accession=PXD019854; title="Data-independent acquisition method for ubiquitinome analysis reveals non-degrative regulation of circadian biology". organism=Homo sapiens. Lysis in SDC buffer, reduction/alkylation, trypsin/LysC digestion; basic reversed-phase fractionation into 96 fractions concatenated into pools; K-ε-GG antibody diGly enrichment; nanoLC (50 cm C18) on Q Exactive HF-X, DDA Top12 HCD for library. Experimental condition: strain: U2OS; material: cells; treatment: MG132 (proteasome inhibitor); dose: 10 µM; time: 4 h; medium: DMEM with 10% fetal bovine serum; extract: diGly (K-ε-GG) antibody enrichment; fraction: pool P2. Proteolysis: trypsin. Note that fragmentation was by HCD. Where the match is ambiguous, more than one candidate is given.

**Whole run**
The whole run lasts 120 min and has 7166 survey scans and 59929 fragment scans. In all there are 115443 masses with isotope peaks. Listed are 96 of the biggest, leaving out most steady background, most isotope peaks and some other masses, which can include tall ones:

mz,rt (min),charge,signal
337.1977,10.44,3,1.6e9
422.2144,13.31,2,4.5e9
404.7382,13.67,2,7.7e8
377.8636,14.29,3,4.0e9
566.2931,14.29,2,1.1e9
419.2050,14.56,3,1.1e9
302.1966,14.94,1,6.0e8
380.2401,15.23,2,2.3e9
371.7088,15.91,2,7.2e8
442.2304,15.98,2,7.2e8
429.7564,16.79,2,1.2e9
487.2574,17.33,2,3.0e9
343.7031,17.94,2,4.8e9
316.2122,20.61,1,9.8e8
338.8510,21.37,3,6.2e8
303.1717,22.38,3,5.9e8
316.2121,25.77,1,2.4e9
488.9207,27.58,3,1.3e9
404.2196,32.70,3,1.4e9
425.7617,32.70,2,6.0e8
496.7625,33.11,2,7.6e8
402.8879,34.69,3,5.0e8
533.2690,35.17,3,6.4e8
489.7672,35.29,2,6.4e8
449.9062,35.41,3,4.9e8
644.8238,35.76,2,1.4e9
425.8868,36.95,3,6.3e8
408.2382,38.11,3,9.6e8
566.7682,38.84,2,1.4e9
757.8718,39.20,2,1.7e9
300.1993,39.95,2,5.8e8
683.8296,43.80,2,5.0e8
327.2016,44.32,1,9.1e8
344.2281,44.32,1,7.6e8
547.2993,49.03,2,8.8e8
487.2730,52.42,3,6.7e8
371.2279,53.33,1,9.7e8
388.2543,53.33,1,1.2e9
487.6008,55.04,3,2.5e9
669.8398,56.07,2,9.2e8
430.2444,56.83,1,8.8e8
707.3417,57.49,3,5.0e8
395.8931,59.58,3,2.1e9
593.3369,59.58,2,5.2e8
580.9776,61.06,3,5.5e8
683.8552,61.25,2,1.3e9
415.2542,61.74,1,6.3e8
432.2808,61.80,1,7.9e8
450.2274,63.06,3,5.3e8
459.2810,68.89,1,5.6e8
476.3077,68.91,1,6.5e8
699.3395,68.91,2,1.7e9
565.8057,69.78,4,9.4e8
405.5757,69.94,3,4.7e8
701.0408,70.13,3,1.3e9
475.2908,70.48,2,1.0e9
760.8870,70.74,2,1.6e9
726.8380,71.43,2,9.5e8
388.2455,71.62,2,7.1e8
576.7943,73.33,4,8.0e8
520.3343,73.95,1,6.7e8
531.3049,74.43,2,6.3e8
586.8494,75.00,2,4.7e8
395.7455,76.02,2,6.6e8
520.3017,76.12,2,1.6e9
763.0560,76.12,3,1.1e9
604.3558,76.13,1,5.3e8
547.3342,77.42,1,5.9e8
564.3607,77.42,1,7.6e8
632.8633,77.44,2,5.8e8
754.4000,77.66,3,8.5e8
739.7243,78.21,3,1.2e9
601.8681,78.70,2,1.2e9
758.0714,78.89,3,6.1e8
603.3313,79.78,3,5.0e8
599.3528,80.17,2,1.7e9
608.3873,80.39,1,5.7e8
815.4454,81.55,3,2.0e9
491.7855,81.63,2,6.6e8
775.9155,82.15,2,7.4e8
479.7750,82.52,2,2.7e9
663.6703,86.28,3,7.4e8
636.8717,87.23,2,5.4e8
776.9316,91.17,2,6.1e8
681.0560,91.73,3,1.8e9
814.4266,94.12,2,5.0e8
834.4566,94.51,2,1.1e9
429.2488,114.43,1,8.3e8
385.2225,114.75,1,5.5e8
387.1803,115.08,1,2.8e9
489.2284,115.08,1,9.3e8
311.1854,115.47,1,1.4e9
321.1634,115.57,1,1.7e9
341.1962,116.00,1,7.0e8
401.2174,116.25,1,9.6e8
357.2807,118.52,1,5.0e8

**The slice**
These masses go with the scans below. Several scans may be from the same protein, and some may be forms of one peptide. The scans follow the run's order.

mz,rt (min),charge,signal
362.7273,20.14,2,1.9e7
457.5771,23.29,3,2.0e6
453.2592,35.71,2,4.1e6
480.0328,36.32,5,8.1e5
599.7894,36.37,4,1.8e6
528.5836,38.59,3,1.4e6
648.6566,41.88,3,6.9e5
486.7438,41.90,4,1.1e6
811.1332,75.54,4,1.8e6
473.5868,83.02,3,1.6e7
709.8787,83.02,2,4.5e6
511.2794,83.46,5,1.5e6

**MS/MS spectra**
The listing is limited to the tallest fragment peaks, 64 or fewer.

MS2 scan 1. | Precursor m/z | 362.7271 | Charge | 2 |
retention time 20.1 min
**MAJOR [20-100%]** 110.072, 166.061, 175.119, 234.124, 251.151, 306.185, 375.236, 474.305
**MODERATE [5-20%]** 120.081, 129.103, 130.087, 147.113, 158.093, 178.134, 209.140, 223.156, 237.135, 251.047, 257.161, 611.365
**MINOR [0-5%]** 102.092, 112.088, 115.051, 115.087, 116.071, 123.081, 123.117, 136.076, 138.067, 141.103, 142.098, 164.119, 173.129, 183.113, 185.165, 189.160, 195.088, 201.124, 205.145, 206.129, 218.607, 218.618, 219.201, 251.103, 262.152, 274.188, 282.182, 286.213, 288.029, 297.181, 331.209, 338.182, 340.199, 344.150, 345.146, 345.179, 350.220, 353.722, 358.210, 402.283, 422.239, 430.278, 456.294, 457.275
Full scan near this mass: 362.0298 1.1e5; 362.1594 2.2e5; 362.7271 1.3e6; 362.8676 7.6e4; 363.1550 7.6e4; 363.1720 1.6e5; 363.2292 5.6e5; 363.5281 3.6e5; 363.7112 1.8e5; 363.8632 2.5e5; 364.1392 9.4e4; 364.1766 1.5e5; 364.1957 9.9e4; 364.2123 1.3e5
Matched peaks: none made
ID: unidentified

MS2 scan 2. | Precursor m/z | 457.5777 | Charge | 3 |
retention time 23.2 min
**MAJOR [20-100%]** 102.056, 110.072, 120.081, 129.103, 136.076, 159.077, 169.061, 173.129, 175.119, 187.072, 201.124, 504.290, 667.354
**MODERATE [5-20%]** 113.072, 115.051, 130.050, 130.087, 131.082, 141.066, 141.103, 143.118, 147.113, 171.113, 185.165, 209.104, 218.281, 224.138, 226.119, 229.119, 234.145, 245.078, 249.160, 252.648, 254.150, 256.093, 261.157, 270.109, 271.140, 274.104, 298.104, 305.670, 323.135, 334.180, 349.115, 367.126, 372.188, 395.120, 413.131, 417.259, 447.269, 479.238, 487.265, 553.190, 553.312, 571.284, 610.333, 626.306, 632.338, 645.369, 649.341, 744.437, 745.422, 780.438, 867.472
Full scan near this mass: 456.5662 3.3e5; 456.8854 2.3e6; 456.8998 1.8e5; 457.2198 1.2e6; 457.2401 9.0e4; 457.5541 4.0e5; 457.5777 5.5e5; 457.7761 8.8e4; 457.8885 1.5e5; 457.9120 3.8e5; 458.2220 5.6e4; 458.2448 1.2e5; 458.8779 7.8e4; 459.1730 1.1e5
Matched peaks:
- y1 +K, 147.113
- y2 +N, 261.157
- y2^2, 131.082
- y4 +K[+114.0429]E, 632.338
- y5 +L, 745.422
- b2 +HA, 209.104
- b5 +VNG, 479.238
- b6 +F, 626.306
- y1-H2O, 129.103
- y1-NH3, 130.087
- y3-H2O, 372.188
- E immonium, 102.056
- H immonium, 110.072
- F immonium, 120.081
ID: HAVNGFLK[+114.0429]ENK
Certainty: 85%
Alternative assignments: none
From: RNA/RNP complex-1-interacting phosphatase (DUSP11, O75319)

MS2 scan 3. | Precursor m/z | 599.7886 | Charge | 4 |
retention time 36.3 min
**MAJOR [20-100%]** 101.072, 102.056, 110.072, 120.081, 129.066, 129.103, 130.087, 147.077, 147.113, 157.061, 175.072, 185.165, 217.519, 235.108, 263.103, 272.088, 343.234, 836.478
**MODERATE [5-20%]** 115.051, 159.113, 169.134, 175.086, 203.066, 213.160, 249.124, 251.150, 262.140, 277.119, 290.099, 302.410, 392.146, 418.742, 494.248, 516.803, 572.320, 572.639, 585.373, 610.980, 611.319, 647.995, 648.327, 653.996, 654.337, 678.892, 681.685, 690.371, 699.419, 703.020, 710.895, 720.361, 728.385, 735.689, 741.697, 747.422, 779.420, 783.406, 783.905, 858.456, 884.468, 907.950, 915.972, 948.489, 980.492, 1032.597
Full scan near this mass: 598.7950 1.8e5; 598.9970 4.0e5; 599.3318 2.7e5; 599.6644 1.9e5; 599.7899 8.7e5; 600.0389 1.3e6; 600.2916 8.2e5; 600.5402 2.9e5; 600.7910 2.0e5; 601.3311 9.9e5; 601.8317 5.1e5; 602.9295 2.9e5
Matched peaks:
- y1 +K, 147.113
- y3 +PV, 343.234
- y4 +K[+114.0429], 585.373
- y5 +N, 699.419
- y6 +H, 836.478
- y6^2, 418.742
- y8 +PV, 1032.597
- y8^2, 516.803
- y11^2 +LM[+15.9949]Q, 710.895
- y12^2 +H, 779.420
- y14^2 +SA, 858.456
- y14^3, 572.639
- y15^2 +D, 915.972
- y15^3, 610.980
- y16^2 +E, 980.492
- y16^3, 653.996
- y17^3 +F, 703.020
- b2 +SS, 175.072
- b3 +D, 290.099
- y1-H2O, 129.103
- y1-NH3, 130.087
- y9-NH3^2, 572.320
- y11-CH4SO^2, 678.892
- y12-CH4SO^2, 747.422
- y16-CH4SO^2, 948.489
- b2-H2O, 157.061
- b3-H2O, 272.088
- a2, 147.077
- SD internal, 203.066
- DF-CO internal, 235.108
- FE-CO internal, 249.124
- HL internal, 251.150
- DF internal, 263.103
- FE internal, 277.119
- DFE internal, 392.146
- HNK[+114.0429] internal, 494.248
- PVHNK[+114.0429] internal, 690.371
- Q immonium, 101.072
- E immonium, 102.056
- H immonium, 110.072
- F immonium, 120.081
- y15^3 iso1, 611.319
ID: SSDFEDSAHLM[+15.9949]QPVHNK[+114.0429]PVK
Certainty: 99%
Alternative assignments: none
From: RNA/RNP complex-1-interacting phosphatase (DUSP11, O75319)

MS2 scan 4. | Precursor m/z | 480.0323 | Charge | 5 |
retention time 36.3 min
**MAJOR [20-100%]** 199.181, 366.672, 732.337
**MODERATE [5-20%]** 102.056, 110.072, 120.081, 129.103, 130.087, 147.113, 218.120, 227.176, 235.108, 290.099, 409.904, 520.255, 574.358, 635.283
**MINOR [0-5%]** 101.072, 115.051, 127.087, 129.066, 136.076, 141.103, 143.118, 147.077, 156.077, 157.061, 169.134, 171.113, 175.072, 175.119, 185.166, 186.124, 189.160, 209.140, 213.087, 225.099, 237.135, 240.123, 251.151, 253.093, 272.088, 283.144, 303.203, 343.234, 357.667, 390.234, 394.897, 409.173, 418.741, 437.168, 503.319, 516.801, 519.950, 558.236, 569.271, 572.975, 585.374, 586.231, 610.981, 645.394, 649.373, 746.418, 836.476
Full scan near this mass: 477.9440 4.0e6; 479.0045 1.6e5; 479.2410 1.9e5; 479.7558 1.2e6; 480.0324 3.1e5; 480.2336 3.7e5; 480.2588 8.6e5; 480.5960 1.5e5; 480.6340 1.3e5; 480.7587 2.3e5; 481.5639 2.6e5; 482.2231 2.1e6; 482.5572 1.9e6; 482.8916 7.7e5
Same neutral mass as scan 3, at another charge and at about the same time. The peaks in common include that scan's b3, y1, y3, y4, y6, y6^2, y8^2 and y15^3.
Matched peaks:
- y1 +K, 147.113
- y3 +PV, 343.234
- y4 +K[+114.0429], 585.374
- y6 +HN, 836.476
- y6^2, 418.741
- y8^2 +PV, 516.801
- y12^3, 519.950
- y15^3 +DSA, 610.981
- b2 +SS, 175.072
- b3 +D, 290.099
- b4 +F, 437.168
- y1-H2O, 129.103
- y1-NH3, 130.087
- b2-H2O, 157.061
- b3-H2O, 272.088
- a2, 147.077
- a4, 409.173
- Q immonium, 101.072
- E immonium, 102.056
- H immonium, 110.072
- F immonium, 120.081
ID: SSDFEDSAHLM[+15.9949]QPVHNK[+114.0429]PVK
Certainty: 99%
Alternative assignments: none
From: RNA/RNP complex-1-interacting phosphatase (DUSP11, O75319)

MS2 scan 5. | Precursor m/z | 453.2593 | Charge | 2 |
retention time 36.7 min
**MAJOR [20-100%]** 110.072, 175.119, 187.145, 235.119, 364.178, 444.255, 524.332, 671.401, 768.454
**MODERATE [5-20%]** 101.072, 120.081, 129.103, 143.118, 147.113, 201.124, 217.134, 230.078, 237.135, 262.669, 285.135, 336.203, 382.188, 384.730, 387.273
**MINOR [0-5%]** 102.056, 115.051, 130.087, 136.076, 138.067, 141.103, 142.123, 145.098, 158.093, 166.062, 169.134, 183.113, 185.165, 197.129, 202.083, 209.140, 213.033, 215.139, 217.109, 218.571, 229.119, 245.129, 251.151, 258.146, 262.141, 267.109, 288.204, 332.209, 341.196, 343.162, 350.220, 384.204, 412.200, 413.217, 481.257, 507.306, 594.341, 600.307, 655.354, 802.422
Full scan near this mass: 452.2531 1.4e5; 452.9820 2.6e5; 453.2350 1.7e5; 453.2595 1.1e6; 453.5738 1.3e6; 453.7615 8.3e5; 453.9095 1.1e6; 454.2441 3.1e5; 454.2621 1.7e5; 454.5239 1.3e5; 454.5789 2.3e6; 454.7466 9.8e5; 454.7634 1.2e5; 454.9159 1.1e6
Matched peaks: none made
ID: no reliable match

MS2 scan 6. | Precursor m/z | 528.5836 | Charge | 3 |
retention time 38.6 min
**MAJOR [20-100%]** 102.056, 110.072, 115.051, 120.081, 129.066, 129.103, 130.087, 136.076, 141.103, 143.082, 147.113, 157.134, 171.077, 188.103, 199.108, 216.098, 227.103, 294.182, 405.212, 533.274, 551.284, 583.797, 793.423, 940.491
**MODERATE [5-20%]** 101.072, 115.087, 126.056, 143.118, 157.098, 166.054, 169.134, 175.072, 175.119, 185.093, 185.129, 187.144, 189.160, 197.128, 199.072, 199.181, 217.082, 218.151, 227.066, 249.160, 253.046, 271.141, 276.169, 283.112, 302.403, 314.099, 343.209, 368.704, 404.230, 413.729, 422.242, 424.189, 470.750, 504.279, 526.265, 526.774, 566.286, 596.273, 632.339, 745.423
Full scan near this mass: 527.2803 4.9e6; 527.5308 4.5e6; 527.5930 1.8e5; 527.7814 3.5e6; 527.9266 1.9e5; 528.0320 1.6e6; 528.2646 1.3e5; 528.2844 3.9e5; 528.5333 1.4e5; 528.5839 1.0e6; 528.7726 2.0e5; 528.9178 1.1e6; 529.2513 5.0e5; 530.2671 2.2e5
Matched peaks:
- y1 +K, 147.113
- y2 +F, 294.182
- y3 +Q, 422.242
- y4 +E, 551.284
- y5 +K[+114.0429], 793.423
- y6 +F, 940.491
- y6^2, 470.750
- y8^2 +PE, 583.797
- b2 +NT, 216.098
- y1-H2O, 129.103
- y1-NH3, 130.087
- y3-H2O, 404.230
- y3-NH3, 405.212
- y4-H2O, 533.274
- y7-H2O^2, 526.265
- b2-NH3, 199.072
- b3-NH3, 314.099
- a2, 188.103
- Q immonium, 101.072
- E immonium, 102.056
- F immonium, 120.081
ID: NTDSPEFK[+114.0429]EQFK
Certainty: 99%
Alternative assignments: none
From: Coiled-coil and C2 domain-containing protein 1A (CC2D1A, Q6P1N0)

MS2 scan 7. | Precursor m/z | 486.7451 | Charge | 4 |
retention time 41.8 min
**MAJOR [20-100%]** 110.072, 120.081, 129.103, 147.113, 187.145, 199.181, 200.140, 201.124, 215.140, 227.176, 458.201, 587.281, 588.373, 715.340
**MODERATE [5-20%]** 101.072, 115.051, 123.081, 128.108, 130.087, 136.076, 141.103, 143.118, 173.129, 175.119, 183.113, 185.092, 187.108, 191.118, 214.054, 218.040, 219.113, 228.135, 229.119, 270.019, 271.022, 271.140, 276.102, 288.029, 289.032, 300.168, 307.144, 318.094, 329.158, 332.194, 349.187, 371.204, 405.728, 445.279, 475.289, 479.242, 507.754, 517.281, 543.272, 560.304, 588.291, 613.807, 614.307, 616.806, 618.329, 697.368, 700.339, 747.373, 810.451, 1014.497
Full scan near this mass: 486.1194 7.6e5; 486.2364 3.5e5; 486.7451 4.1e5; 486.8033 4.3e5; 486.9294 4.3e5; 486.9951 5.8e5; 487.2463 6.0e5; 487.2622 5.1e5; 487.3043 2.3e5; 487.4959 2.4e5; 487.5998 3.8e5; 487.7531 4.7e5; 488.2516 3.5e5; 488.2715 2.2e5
Matched peaks:
- y1 +K, 147.113
- y3 +GQ, 332.194
- y4 +L, 445.279
- y5 +D, 560.304
- y6 +H, 697.368
- y6^2, 349.187
- y7 +L, 810.451
- y7^2, 405.728
- y11^2, 613.807
- b2 +VT, 201.124
- y1-H2O, 129.103
- y1-NH3, 130.087
- b2-H2O, 183.113
- a2, 173.129
- SDD internal, 318.094
- Q immonium, 101.072
- H immonium, 110.072
- y11^2 iso1, 614.307
ID: VTM[+15.9949]QK[+114.0429]SDDVLHDLGQK
Certainty: 99%
Alternative assignments: none
From: Protein TALPID3 (KIAA0586, Q9BVV6)

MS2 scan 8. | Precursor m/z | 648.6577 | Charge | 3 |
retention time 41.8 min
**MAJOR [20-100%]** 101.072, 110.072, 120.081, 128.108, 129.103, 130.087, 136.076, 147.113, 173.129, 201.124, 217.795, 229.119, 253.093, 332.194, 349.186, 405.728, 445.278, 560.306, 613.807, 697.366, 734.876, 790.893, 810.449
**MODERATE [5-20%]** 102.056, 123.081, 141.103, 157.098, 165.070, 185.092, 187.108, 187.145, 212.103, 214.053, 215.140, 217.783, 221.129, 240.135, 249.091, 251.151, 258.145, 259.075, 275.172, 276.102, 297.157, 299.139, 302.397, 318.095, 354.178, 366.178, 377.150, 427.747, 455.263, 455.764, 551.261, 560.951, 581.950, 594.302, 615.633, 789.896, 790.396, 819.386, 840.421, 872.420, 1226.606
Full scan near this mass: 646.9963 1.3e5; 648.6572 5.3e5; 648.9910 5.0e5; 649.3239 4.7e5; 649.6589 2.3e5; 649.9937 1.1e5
The same neutral mass as scan 7, at another charge and at about the same time. Shared peaks include scan 7's y3, y4, y5, y6, y6^2, y7, y7^2 and y11^2.
Matched peaks:
- y1 +K, 147.113
- y2 +Q, 275.172
- y3 +G, 332.194
- y4 +L, 445.278
- y5 +D, 560.306
- y6 +H, 697.366
- y6^2, 349.186
- y7 +L, 810.449
- y7^2, 405.728
- y8^2 +V, 455.263
- y11 +SDD, 1226.606
- y11^2, 613.807
- y12^2 +K[+114.0429], 734.876
- y14^2 +M[+15.9949]Q, 872.420
- y14^3, 581.950
- y15^3 +T, 615.633
- b2 +VT, 201.124
- y1-H2O, 129.103
- y1-NH3, 130.087
- y2-NH3, 258.145
- y13-H2O^2, 789.896
- y13-NH3^2, 790.396
- y14-CH4SO^2, 840.421
- a2, 173.129
- DL internal, 229.119
- TM[+15.9949] internal, 249.091
- LH internal, 251.151
- HD internal, 253.093
- M[+15.9949]Q internal, 276.102
- SDD internal, 318.095
- LHD internal, 366.178
- TM[+15.9949]Q internal, 377.150
- Q immonium, 101.072
- H immonium, 110.072
- y13-NH3^2 iso1, 790.893
ID: VTM[+15.9949]QK[+114.0429]SDDVLHDLGQK
Certainty: 99%
Alternative assignments: none
From: Protein TALPID3 (KIAA0586, Q9BVV6)

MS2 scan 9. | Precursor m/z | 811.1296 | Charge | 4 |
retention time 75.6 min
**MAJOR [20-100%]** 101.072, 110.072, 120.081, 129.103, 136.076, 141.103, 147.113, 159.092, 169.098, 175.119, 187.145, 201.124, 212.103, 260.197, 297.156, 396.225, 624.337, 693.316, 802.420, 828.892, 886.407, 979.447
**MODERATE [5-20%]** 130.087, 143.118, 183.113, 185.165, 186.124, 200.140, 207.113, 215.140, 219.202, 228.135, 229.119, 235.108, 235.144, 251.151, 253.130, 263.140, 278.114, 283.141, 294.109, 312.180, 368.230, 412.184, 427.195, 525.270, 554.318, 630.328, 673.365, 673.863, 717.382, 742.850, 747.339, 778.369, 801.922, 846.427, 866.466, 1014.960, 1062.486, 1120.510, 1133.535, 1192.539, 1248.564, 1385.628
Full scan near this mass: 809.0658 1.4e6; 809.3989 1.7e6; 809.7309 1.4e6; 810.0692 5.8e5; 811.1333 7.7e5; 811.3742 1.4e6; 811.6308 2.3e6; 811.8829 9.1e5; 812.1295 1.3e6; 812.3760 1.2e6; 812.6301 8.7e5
Matched peaks:
- y1 +R, 175.119
- y2 +H, 312.180
- y3 +K[+114.0429], 554.318
- y4 +Y, 717.382
- y5 +E, 846.427
- y8 +ASE, 1133.535
- y9 +D, 1248.564
- y10 +H, 1385.628
- y10^2, 693.316
- y11^2 +V, 742.850
- y12^2 +A, 778.369
- y13^2 +T, 828.892
- y14^2 +D, 886.407
- y15^2 +W, 979.447
- y16^2 +A, 1014.960
- y18^2 +PN, 1120.510
- y18^3, 747.339
- y20^2 +SG, 1192.539
- b2 +LD, 229.119
- b5 +PAQ, 525.270
- b6 +V, 624.337
- a2, 201.124
- PA-CO internal, 141.103
- PA internal, 169.098
- QV-CO internal, 200.140
- YA-CO internal, 207.113
- PN internal, 212.103
- QV internal, 228.135
- YA internal, 235.108
- VY-CO internal, 235.144
- VY internal, 263.140
- PNA internal, 283.141
- PAQ internal, 297.156
- PAQV internal, 396.225
- DPAQ internal, 412.184
- PAQVYA internal, 630.328
- Q immonium, 101.072
- H immonium, 110.072
- Y immonium, 136.076
- W immonium, 159.092
ID: LDPAQVYASGPNAWDTAVHDASEEYK[+114.0429]HR
Certainty: 99%
Alternative assignments: none
From: Transmembrane protein 222 (TMEM222, Q9H0R3)

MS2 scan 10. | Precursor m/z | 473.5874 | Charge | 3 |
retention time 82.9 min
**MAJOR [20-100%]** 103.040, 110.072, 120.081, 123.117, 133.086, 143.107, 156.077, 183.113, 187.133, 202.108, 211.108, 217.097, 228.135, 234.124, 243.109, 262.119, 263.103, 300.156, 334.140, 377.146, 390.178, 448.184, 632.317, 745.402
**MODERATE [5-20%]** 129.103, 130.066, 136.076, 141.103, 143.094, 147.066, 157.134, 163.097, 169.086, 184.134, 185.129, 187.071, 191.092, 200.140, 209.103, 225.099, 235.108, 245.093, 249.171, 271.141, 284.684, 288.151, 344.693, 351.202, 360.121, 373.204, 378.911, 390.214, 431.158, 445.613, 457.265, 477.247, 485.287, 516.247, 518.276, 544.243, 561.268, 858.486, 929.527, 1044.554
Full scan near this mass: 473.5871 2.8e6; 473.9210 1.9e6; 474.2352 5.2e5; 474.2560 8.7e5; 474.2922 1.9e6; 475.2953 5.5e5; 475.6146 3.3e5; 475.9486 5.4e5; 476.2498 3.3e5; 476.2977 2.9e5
Matched peaks:
- y1 +H, 156.077
- y2 +S, 243.109
- y3 +F, 390.178
- y4 +K[+114.0429], 632.317
- y5 +L, 745.402
- y5^2, 373.204
- y6 +L, 858.486
- y7 +A, 929.527
- y8 +D, 1044.554
- b2 +IN, 228.135
- b5 +FDA, 561.268
- y2-H2O, 225.099
- b2-NH3, 211.108
- b5-NH3, 544.243
- a2, 200.140
- DAL internal, 300.156
- FDA internal, 334.140
- NFD internal, 377.146
- NFDA internal, 448.184
- K[+114.0429]FS internal, 477.247
- H immonium, 110.072
- F immonium, 120.081
ID: INFDALLK[+114.0429]FSH
Certainty: 99%
Alternative assignments: none
From: Bax inhibitor 1 (TMBIM6, P55061)

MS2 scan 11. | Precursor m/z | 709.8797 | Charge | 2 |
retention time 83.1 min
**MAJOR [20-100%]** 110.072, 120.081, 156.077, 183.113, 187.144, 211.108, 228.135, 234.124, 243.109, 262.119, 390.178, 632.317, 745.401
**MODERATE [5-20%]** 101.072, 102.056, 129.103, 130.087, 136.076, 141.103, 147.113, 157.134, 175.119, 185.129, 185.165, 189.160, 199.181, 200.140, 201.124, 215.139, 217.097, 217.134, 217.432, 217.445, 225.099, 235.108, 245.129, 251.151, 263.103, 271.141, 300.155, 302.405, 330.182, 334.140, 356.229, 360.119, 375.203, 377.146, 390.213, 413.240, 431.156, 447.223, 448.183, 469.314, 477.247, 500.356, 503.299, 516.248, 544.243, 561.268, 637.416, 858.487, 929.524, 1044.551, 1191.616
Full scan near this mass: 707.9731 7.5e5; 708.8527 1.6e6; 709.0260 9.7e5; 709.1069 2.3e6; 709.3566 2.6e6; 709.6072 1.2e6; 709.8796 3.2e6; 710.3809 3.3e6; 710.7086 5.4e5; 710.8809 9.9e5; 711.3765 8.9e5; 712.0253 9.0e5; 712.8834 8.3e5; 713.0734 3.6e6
Same neutral mass as scan 10, in a different charge state and at about the same time. Recurring here: that scan's y1, y2, y3, y4, y5, y6, y7 and y8.
Matched peaks:
- y1 +H, 156.077
- y2 +S, 243.109
- y3 +F, 390.178
- y4 +K[+114.0429], 632.317
- y5 +L, 745.401
- y6 +L, 858.487
- y7 +A, 929.524
- y8 +D, 1044.551
- y9 +F, 1191.616
- b2 +IN, 228.135
- b3 +F, 375.203
- b5 +DA, 561.268
- y2-H2O, 225.099
- b2-NH3, 211.108
- b5-NH3, 544.243
- a2, 200.140
- AL-CO internal, 157.134
- AL internal, 185.129
- FS-H2O internal, 217.097
- NF-CO internal, 234.124
- FS internal, 235.108
- NF internal, 262.119
- FD internal, 263.103
- DAL internal, 300.155
- FDA internal, 334.140
- LK[+114.0429] internal, 356.229
- NFD internal, 377.146
- K[+114.0429]F internal, 390.213
- DALL internal, 413.240
- FDAL internal, 447.223
- NFDA internal, 448.183
- LLK[+114.0429] internal, 469.314
- K[+114.0429]FS internal, 477.247
- LK[+114.0429]F internal, 503.299
- H immonium, 110.072
- F immonium, 120.081
ID: INFDALLK[+114.0429]FSH
Certainty: 90%
Alternative assignments: none
From: Bax inhibitor 1 (TMBIM6, P55061)

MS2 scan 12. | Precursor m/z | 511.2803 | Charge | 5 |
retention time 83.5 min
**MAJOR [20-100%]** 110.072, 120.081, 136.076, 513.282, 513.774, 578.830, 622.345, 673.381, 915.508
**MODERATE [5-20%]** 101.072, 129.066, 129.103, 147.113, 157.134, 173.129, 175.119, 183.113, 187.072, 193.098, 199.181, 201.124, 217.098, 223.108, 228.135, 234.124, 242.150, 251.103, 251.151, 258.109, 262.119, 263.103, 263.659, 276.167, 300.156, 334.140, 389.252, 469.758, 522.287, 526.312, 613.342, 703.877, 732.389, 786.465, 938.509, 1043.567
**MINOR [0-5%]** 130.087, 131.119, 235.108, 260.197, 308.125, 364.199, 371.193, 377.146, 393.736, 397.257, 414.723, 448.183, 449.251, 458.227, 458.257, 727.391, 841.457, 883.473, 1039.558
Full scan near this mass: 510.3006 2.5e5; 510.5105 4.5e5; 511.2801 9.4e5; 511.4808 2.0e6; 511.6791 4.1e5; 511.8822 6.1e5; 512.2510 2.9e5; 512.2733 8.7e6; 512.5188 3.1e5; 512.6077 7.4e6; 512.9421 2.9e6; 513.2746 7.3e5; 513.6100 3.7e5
Matched peaks:
- y1 +K, 147.113
- y2 +L, 260.197
- y3 +H, 397.257
- y7, 841.457
- y8 +P, 938.509
- y8^2, 469.758
- y9 +T, 1039.558
- y14^2, 883.473
- b2 +IN, 228.135
- y1-H2O, 129.103
- y1-NH3, 130.087
- Q immonium, 101.072
- H immonium, 110.072
- F immonium, 120.081
ID: INFDALLK[+114.0429]FSHITPSTQQHLK
Certainty: 90%
Alternative assignments: none
From: Bax inhibitor 1 (TMBIM6, P55061)
Probably co-isolated: AGYSLQELFHLTR, charge 3, m/z 512.27; its peaks: b2 129.066, y1 175.119, y2 276.167, y3 389.252, y4 526.312, y5 673.381, y6 786.465, y7 915.508, y8 1043.567

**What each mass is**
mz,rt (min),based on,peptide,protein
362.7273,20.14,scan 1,unknown,-
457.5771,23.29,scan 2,HAVNGFLK[+114.0429]ENK,DUSP11
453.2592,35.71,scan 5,unknown,-
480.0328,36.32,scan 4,SSDFEDSAHLM[+15.9949]QPVHNK[+114.0429]PVK,DUSP11
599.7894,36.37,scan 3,SSDFEDSAHLM[+15.9949]QPVHNK[+114.0429]PVK,DUSP11
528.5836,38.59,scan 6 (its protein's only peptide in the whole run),NTDSPEFK[+114.0429]EQFK,CC2D1A (rests on one peptide)
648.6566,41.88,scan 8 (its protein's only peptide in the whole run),VTM[+15.9949]QK[+114.0429]SDDVLHDLGQK,KIAA0586 (rests on one peptide)
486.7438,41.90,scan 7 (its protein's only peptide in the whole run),VTM[+15.9949]QK[+114.0429]SDDVLHDLGQK,KIAA0586 (rests on one peptide)
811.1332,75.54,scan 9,LDPAQVYASGPNAWDTAVHDASEEYK[+114.0429]HR,TMEM222
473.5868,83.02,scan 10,INFDALLK[+114.0429]FSH,TMBIM6
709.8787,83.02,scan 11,INFDALLK[+114.0429]FSH,TMBIM6
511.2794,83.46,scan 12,INFDALLK[+114.0429]FSHITPSTQQHLK,TMBIM6

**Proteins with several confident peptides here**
- Scans 2, 3 and 4: 2 peptides of RNA/RNP complex-1-interacting phosphatase (DUSP11, O75319). These scans cover residues 132-142 and 215-234 of its 330 residues.
- Scans 10, 11 and 12: 2 peptides of Bax inhibitor 1 (TMBIM6, P55061). These scans cover residues 8-28 of its 237 residues.